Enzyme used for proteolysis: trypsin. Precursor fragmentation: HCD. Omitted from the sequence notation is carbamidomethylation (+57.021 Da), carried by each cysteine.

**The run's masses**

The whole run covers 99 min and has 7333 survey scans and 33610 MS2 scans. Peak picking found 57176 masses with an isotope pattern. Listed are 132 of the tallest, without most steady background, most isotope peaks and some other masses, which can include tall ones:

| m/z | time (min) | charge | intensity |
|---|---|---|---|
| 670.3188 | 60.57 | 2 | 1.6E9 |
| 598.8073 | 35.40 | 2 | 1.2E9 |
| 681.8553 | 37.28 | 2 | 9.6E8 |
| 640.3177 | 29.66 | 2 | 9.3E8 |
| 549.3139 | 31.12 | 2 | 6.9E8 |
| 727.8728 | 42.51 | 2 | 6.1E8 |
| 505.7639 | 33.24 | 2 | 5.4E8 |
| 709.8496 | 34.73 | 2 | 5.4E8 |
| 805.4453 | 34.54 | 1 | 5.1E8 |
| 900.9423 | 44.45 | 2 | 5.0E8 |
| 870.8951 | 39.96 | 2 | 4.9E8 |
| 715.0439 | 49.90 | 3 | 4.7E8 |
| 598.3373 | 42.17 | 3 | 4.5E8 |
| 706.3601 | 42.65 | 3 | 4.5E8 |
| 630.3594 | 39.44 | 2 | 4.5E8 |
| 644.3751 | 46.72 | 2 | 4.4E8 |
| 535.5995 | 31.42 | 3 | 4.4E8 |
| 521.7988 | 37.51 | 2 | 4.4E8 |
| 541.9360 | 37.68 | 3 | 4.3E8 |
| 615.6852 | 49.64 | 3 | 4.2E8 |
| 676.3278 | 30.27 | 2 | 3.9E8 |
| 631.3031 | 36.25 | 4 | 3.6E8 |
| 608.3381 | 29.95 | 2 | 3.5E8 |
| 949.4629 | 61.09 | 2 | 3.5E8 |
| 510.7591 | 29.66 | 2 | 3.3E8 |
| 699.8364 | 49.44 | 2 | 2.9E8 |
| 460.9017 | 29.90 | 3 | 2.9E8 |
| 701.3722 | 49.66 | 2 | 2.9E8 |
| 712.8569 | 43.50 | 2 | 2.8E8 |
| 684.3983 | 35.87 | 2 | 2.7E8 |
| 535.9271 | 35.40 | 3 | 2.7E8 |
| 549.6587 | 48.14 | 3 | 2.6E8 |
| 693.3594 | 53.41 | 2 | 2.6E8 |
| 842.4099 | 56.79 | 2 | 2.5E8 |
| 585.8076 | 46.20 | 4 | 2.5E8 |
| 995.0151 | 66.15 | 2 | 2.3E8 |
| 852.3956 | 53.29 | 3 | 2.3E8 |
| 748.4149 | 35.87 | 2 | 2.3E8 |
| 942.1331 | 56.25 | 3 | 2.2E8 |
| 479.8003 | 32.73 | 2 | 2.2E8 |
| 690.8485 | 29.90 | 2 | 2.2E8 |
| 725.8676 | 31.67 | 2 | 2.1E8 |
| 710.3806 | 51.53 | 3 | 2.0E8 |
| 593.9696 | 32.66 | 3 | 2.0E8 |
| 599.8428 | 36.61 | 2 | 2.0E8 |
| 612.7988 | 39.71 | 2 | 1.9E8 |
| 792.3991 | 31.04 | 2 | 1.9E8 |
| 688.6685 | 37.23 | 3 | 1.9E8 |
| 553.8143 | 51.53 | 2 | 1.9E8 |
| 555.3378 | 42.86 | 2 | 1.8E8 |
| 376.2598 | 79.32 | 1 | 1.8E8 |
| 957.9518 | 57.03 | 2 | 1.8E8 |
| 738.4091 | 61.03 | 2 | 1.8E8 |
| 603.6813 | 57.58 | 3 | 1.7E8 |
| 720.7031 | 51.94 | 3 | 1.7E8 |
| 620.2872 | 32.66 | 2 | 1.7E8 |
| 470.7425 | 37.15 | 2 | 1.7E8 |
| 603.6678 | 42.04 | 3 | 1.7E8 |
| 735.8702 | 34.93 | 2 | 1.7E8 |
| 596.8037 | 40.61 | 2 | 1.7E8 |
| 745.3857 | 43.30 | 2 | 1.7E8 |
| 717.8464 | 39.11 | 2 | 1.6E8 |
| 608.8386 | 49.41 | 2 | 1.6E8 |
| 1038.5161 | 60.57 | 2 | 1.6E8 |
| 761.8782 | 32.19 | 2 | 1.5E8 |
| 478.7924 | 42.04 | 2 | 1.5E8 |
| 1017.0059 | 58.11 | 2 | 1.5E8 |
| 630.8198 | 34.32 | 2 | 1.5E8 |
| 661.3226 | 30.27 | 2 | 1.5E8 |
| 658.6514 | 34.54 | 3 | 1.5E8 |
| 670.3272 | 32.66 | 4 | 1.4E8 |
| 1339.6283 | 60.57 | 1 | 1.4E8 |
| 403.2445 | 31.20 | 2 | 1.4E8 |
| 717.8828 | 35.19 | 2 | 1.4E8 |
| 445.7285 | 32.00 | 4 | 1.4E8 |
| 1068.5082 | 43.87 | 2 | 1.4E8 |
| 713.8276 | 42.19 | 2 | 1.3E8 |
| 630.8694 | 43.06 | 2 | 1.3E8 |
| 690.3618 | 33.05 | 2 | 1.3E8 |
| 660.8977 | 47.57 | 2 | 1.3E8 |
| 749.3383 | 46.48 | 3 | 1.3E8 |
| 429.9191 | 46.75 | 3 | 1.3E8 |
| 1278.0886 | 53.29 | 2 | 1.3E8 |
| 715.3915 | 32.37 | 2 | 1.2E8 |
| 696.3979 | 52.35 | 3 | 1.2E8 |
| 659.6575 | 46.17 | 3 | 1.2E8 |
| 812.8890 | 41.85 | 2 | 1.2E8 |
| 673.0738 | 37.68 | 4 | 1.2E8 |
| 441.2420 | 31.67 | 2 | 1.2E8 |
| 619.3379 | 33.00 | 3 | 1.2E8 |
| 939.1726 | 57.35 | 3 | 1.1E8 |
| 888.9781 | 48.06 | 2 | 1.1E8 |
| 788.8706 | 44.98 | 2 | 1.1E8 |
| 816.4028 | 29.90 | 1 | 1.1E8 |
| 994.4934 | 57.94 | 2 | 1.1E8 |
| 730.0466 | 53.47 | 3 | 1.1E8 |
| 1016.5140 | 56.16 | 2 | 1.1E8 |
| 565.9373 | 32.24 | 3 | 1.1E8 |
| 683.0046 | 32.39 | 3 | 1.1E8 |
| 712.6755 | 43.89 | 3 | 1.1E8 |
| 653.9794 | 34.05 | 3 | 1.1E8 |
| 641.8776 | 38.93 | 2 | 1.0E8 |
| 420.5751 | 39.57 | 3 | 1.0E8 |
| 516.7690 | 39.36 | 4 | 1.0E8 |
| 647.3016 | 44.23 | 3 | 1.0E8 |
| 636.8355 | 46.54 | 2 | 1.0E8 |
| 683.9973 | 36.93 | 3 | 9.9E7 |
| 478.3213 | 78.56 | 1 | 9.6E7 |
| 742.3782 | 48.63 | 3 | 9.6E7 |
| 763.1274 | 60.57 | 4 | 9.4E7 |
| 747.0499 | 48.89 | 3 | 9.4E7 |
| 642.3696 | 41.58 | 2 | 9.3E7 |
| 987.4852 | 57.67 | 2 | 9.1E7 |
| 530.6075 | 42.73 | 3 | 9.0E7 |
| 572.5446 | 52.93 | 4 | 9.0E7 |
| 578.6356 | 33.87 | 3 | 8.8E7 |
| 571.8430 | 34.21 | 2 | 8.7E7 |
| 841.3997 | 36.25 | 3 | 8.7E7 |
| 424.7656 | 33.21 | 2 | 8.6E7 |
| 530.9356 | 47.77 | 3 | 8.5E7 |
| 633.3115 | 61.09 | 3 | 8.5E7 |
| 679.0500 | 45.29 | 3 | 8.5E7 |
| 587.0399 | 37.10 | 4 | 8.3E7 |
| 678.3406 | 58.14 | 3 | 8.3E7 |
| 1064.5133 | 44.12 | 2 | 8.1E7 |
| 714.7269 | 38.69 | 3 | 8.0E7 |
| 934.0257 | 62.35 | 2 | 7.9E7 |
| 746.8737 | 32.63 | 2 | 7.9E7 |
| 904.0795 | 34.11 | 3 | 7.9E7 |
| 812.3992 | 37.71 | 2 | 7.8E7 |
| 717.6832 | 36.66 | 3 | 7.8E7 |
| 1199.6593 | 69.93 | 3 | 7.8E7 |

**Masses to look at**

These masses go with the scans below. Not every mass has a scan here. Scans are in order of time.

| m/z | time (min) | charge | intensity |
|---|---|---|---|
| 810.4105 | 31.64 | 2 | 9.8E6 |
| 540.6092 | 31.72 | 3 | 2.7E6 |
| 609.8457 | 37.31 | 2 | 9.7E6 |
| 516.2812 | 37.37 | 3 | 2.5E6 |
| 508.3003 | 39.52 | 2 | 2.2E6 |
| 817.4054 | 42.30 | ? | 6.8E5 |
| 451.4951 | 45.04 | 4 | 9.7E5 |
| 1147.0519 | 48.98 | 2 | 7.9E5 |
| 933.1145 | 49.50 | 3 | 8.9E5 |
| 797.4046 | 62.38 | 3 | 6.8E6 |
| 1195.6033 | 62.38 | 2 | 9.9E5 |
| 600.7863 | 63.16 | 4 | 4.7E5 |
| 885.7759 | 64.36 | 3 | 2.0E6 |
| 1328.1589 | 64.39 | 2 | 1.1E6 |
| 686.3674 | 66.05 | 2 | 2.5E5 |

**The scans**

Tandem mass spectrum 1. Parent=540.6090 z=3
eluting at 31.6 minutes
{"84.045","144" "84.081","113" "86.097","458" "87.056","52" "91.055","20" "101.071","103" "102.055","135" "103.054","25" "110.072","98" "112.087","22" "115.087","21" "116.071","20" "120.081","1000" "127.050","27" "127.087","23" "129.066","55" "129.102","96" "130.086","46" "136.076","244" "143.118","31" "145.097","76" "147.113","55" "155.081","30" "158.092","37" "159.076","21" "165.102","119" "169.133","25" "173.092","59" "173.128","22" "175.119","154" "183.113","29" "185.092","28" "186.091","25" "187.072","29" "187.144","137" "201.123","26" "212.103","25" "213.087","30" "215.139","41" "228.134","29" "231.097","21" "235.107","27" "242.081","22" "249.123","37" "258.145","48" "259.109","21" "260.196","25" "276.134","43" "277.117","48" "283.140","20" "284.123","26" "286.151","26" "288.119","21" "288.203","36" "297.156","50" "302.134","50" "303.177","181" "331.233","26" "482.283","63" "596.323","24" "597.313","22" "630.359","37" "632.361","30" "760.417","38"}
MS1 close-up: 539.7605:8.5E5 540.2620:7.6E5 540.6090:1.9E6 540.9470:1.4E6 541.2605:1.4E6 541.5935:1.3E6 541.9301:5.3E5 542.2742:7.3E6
Fragment annotation: y1 147.113 | y2 260.196 | y3 331.233 | y6 632.361 | y8 760.417 | b2 173.092 | b3 302.134 | y1-H2O 129.102 | y1-NH3 130.086 | b2-H2O 155.081 | b3-H2O 284.123 | a2 145.097 | immonium E-H2O 84.045 | immonium K-NH3 84.081 | immonium L/I 86.097 | immonium E 102.055
Best hit: TAETTGEVAGAATEALK, probability 90%

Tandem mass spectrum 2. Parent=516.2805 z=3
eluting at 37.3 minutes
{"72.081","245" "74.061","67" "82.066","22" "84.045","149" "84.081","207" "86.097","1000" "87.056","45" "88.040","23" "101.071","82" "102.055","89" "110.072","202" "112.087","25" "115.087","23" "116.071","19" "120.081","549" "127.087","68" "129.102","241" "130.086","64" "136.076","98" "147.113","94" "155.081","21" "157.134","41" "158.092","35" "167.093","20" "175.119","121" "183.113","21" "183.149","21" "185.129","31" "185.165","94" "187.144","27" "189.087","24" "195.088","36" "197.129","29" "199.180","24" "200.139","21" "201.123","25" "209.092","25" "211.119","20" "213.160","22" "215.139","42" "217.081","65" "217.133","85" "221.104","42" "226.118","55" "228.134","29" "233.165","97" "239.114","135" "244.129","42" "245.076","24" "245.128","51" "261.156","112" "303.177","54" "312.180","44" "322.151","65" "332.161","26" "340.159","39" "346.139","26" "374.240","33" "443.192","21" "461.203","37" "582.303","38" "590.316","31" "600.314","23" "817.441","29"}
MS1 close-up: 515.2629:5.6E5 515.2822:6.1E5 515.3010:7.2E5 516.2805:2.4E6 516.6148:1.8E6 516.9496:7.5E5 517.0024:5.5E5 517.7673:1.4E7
Fragment annotation: y1 147.113 | y1²⁺ 74.061 | y3 374.240 | y5 590.316 | b2 261.156 | b5 600.314 | y1-H2O 129.102 | y1-NH3 130.086 | y2-NH3 244.129 | b5-H2O 582.303 | a2 233.165 | int IT-CO 187.144 | int SE-CO 189.087 | int IT-H2O 197.129 | int IN-CO 200.139 | int TH-CO 211.119 | int IT 215.139 | int SE 217.081 | int PF-CO 217.133 | int TH-H2O 221.104 | int IN 228.134 | int TH 239.114 | int PF 245.128 | int THT-H2O 322.151 | int PFS 332.161 | int THT 340.159 | int PFSE 461.203 | immonium E-H2O 84.045 | immonium K-NH3 84.081 | immonium L/I 86.097 | immonium N 87.056 | immonium E 102.055 | immonium H 110.072 | immonium F 120.081
Best hit: FITHTIPFSEINK, probability 90%

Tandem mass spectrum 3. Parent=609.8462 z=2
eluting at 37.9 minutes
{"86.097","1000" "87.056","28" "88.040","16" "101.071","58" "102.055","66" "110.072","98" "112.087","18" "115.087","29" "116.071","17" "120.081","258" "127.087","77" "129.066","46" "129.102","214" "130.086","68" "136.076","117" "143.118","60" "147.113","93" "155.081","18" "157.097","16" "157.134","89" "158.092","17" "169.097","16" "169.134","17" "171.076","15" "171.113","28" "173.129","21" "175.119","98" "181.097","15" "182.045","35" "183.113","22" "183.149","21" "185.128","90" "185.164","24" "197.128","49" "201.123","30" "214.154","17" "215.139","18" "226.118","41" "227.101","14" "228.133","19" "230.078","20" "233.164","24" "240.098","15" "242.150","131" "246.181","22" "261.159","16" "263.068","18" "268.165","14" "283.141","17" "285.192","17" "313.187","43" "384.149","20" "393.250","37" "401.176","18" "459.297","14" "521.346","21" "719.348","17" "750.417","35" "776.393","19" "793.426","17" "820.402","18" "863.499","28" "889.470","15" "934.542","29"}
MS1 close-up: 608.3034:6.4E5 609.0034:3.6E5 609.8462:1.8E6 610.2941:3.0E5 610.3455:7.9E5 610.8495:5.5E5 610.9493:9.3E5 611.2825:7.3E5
Fragment annotation: y1 147.113 | y2 246.181 | y3 393.250 | y6 793.426 | b2 129.066 | b3 242.150 | b4 313.187 | y1-H2O 129.102 | y1-NH3 130.086 | y6-NH3 776.393 | y7-NH3 889.470 | a2 101.071 | a3 214.154 | a4 285.192 | int GI-CO 143.118 | int IA-CO 157.134 | int GI 171.113 | int IA 185.128 | int LN 228.133 | int ND 230.078 | int NDK[+43.0058] 401.176 | immonium L/I 86.097 | immonium N 87.056 | immonium D 88.040 | immonium F 120.081
Best hit: AGIALNDK[+43.0058]FVK, probability 70%

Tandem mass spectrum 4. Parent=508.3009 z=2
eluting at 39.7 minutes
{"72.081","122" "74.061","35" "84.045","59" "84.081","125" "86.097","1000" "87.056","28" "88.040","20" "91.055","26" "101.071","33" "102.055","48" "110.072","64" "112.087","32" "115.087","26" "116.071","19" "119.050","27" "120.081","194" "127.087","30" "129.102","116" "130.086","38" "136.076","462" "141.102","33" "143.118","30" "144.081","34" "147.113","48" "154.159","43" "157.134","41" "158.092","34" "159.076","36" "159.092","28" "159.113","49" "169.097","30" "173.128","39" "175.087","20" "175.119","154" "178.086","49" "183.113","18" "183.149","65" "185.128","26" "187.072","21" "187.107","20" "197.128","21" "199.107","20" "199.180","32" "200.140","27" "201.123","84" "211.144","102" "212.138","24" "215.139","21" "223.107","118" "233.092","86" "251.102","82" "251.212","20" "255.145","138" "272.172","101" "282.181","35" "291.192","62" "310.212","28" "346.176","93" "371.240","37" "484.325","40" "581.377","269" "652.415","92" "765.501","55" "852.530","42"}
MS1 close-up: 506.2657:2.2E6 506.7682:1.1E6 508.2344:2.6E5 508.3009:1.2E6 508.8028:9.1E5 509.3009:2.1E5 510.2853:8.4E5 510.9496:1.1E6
Fragment annotation: y1 175.119 | y2 272.172 | y3 371.240 | y4 484.325 | y5 581.377 | y5²⁺ 291.192 | y6 652.415 | y7 765.501 | y8 852.530 | b2 251.102 | y1-NH3 158.092 | y2-NH3 255.145 | b2-H2O 233.092 | b3-H2O 346.176 | a2 223.107 | int AP-CO 141.102 | int LA-CO 157.134 | int AP 169.097 | int SL-CO 173.128 | int SL-H2O 183.113 | int PL-CO 183.149 | int LA 185.128 | int VP 197.128 | int SL 201.123 | int PL 211.144 | int LAP 282.181 | int PLV 310.212 | immonium V 72.081 | immonium L/I 86.097 | immonium R-NH3 112.087 | immonium Y 136.076
Best hit: YSLAPLVPR, probability 99%

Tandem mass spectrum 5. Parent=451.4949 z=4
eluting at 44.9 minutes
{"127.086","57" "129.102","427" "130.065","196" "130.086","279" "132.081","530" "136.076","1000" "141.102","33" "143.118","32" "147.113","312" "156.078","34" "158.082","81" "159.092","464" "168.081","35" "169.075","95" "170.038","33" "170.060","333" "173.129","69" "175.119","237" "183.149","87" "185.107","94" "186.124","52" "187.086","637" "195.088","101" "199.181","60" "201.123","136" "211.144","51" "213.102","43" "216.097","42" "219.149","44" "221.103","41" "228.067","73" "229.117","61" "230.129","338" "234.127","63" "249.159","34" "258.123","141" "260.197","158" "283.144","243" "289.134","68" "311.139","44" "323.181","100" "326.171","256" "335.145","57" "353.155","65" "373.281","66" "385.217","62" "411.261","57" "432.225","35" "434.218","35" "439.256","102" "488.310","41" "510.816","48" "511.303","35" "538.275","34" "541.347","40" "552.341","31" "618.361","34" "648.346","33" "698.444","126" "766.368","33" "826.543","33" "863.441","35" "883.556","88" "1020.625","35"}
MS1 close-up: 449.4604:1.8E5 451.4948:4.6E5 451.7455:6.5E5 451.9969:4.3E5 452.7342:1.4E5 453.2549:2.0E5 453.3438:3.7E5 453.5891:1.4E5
Fragment annotation: y1 147.113 | y2 260.197 | y3 373.281 | y4 488.310 | y6 698.444 | y7 826.543 | y8 883.556 | y9 1020.625 | y9²⁺ 510.816 | y11²⁺ 618.361 | b2 258.123 | y1-H2O 129.102 | y1-NH3 130.086 | a2 230.129 | int HGK 323.181 | int PLD 326.171 | int SQH-H2O 335.145 | int SQH 353.155 | int PLDI 439.256 | int PLDIL 552.341 | immonium Y 136.076 | immonium W 159.092
Best hit: AWFYSQHGKPLDILK, probability 99%

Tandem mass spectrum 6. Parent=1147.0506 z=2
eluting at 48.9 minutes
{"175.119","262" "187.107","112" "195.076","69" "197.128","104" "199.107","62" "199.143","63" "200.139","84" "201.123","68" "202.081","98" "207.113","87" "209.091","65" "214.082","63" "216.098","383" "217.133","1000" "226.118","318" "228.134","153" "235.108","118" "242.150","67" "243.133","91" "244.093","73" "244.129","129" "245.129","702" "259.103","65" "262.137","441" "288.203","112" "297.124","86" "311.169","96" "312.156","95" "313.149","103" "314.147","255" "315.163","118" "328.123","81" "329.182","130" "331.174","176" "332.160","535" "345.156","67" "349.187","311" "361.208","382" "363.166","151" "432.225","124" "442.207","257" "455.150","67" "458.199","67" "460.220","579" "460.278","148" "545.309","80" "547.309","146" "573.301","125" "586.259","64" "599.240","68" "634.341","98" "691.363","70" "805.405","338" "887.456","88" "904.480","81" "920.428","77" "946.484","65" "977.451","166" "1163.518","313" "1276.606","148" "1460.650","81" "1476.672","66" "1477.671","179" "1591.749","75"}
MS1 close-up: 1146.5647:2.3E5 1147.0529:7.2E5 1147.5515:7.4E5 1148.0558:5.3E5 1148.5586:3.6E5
Fragment annotation: y2 262.137 | y3 361.208 | y4 460.278 | y5 547.309 | y6 634.341 | y7 691.363 | y9 805.405 | y10 920.428 | y11 977.451 | y13 1163.518 | y14 1276.606 | y16 1477.671 | b3 244.129 | y16-NH3 1460.650 | b3-H2O 226.118 | int GGS 202.081 | int GEG 244.093 | int GGGS 259.103 | int SQI-H2O 311.169 | int PFS-H2O 314.147 | int SQI 329.182 | int PFS 332.160 | int FSQ-H2O 345.156 | int FSQ 363.166 | int PFSQ 460.220 | int PFSQI 573.301
Best hit: GSVPFSQISNLGEGDGGGSSVVDK, probability 99%

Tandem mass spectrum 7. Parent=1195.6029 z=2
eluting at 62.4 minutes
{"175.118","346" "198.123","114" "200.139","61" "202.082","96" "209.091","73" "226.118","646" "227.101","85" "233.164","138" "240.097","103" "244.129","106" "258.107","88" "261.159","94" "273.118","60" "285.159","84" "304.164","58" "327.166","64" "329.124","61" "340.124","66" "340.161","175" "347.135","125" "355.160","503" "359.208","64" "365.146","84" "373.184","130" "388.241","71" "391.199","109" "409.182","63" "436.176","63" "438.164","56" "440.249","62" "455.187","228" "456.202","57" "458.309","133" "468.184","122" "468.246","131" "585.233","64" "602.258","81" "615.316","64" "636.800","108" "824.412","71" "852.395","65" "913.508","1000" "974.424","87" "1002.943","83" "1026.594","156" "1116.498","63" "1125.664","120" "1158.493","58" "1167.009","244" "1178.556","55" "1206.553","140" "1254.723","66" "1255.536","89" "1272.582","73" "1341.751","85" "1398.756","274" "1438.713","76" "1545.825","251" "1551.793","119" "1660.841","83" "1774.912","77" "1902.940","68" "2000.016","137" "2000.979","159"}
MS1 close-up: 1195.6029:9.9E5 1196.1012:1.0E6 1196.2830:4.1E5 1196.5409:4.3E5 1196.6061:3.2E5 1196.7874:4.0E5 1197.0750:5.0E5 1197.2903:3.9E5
Fragment annotation: y1 175.118 | y4 458.309 | y9 913.508 | y10 1026.594 | y11 1125.664 | y12 1254.723 | y13 1341.751 | y14 1398.756 | y15 1545.825 | y16 1660.841 | y17 1774.912 | y19 1902.940 | y20 2000.016 | b2 244.129 | b3 391.199 | b2-H2O 226.118 | b2-NH3 227.101 | b3-H2O 373.184 | b9-H2O 974.424 | int PGAT 327.166 | int PGAN 340.161 | int PGAND 455.187 | int PGANDF 602.258
Best hit: DKFPGANDFGSEVIPGATELGLR, probability 99%

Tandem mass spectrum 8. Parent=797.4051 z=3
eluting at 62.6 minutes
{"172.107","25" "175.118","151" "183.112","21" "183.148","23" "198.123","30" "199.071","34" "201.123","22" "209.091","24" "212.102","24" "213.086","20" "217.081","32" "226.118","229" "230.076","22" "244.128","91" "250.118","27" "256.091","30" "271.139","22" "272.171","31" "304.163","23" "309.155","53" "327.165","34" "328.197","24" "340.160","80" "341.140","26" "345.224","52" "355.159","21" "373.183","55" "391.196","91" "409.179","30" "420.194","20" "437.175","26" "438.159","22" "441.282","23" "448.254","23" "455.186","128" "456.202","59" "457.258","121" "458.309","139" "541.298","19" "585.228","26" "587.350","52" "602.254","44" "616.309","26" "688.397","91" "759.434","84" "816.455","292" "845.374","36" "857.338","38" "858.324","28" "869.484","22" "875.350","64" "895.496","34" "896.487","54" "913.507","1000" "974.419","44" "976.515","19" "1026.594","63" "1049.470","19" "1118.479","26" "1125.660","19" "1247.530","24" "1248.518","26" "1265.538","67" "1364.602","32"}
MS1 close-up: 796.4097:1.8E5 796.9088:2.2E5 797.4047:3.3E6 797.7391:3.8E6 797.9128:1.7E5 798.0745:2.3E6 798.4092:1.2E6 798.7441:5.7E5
The same neutral mass as scan 7, at another charge and at about the same time. The peaks in common include scan 7's b2, b3, y1, y4, y9, y10 and y11.
Fragment annotation: y1 175.118 | y3 345.224 | y4 458.309 | y5 587.350 | y6 688.397 | y7 759.434 | y8 816.455 | y9 913.507 | y9²⁺ 457.258 | y10 1026.594 | y11 1125.660 | b2 244.128 | b3 391.196 | b6 616.309 | b8 845.374 | b10 1049.470 | b12 1265.538 | b13 1364.602 | y3-NH3 328.197 | y4-NH3 441.282 | y9-H2O 895.496 | y9-NH3 896.487 | y9-H2O²⁺ 448.254 | b2-H2O 226.118 | b3-H2O 373.183 | b11-H2O 1118.479 | b12-H2O 1247.530 | b12-NH3 1248.518 | int SE-H2O 199.071 | int SE 217.081 | int ND 230.076 | int PGAT 327.165 | int PGAN 340.160 | int PGAND 455.186 | int PGANDF 602.254
Best hit: DKFPGANDFGSEVIPGATELGLR, probability 99%

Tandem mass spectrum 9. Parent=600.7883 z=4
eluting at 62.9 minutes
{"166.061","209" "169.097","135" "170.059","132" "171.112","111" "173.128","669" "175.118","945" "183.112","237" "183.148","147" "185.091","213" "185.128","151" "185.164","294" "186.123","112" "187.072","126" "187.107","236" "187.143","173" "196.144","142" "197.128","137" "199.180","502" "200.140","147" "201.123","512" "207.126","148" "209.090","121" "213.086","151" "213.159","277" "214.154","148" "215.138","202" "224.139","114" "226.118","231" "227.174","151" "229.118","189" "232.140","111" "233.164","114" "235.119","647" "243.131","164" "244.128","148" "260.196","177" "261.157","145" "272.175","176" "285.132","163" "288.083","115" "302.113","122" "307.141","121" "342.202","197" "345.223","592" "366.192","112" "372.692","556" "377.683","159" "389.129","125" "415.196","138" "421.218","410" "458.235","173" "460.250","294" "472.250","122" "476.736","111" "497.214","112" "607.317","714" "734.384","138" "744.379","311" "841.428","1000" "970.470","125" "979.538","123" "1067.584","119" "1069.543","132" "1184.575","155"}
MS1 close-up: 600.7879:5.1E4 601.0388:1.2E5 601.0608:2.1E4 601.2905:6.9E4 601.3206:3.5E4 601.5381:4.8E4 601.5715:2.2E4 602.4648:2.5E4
Fragment annotation: y1 175.118 | y3 345.223 | y4 460.250 | y5 607.317 | y6 744.379 | y6²⁺ 372.692 | y7 841.428 | y7²⁺ 421.218 | y8 970.470 | y9 1069.543 | y10 1184.575 | b2 201.123 | y8-H2O²⁺ 476.736 | b2-H2O 183.112 | a2 173.128 | int VA 171.112 | int LD 229.118 | int PH 235.119 | int DK 244.128 | int HF 285.132 | int GDD 288.083 | int DW 302.113 | int TGDD 389.129 | int WLD 415.196 | int PHFD 497.214
Best hit: VTGDDWDKWLDVEPHFDVAR, probability 99%

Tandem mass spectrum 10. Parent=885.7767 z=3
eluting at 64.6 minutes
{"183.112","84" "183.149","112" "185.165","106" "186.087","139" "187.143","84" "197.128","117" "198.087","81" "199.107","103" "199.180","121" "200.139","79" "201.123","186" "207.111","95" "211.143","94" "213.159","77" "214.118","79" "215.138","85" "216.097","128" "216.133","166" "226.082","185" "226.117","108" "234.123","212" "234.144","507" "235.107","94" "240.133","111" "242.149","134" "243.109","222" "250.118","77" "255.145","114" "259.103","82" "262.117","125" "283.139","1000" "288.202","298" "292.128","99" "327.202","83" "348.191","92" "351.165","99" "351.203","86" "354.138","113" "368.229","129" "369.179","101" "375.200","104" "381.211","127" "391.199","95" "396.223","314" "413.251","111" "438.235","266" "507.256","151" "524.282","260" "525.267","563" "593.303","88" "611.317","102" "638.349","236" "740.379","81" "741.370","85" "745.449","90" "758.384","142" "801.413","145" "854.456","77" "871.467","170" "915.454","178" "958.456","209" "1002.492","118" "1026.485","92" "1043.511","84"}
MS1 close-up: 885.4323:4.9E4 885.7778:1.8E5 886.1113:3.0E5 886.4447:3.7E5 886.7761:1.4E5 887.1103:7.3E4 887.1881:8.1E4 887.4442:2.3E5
Fragment annotation: y2 234.144 | y3 381.211 | y4 438.235 | y5 525.267 | y6 638.349 | y7 801.413 | y8 915.454 | y9 1043.511 | b3 283.139 | b4 396.223 | b5 524.282 | b6 611.317 | b7 758.384 | b8 871.467 | y2-H2O 216.133 | y9-NH3 1026.485 | b5-NH3 507.256 | b6-H2O 593.303 | b7-H2O 740.379 | a3 255.145 | a4 368.229 | int LS-H2O 183.112 | int GQ 186.087 | int QS-H2O 198.087 | int LS 201.123 | int SF-CO 207.111 | int QS 216.097 | int SF 235.107 | int QL 242.149 | int NQ 243.109 | int SGN 259.103 | int SGF 292.128 | int SFL 348.191 | int NYL 391.199
Best hit: PGQLQSFLLSGNQNQQNYLSGFSK, probability 99%

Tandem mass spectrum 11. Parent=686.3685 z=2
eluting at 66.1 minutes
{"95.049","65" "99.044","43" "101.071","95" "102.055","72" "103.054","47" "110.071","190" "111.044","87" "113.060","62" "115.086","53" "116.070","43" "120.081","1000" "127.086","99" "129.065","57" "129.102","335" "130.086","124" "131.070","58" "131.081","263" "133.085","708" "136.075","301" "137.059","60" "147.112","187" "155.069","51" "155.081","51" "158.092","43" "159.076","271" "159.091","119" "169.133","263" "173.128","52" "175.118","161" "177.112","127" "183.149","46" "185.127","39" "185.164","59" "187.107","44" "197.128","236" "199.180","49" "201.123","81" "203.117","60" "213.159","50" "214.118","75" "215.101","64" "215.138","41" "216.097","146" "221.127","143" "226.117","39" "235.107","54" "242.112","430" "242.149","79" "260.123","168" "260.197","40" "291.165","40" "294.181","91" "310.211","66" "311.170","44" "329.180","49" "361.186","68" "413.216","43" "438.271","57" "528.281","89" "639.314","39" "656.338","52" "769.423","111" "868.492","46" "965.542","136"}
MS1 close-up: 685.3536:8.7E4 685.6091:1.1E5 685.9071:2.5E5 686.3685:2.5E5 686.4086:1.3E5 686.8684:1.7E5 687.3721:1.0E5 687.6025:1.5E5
Fragment annotation: y1 147.112 | y2 294.181 | y4 528.281 | y5 656.338 | y6 769.423 | y7 868.492 | y8 965.542 | b2 159.076 | b3 260.123 | y1-H2O 129.102 | y1-NH3 130.086 | y5-NH3 639.314 | b3-H2O 242.112 | a2 131.081 | int PVL 310.211 | int LQS-H2O 311.170 | int LQS 329.180 | int PVLQ 438.271 | immonium Q 101.071 | immonium F 120.081
Best hit: SATFPVLQSFFK, probability 99%

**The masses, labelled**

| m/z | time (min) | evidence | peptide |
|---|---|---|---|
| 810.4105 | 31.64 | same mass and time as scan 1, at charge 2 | TAETTGEVAGAATEALK |
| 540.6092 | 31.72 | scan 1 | TAETTGEVAGAATEALK |
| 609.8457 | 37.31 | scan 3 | AGIALNDK[+43.0058]FVK (uncertain) |
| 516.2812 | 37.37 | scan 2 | FITHTIPFSEINK |
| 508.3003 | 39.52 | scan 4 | YSLAPLVPR |
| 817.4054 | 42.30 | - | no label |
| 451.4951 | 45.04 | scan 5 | AWFYSQHGKPLDILK |
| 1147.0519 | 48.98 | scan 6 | GSVPFSQISNLGEGDGGGSSVVDK |
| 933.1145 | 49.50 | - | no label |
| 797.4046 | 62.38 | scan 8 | DKFPGANDFGSEVIPGATELGLR |
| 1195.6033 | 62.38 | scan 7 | DKFPGANDFGSEVIPGATELGLR |
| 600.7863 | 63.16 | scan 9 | VTGDDWDKWLDVEPHFDVAR |
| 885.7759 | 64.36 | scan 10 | PGQLQSFLLSGNQNQQNYLSGFSK |
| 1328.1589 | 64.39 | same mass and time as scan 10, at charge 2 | PGQLQSFLLSGNQNQQNYLSGFSK |
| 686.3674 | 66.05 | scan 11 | SATFPVLQSFFK |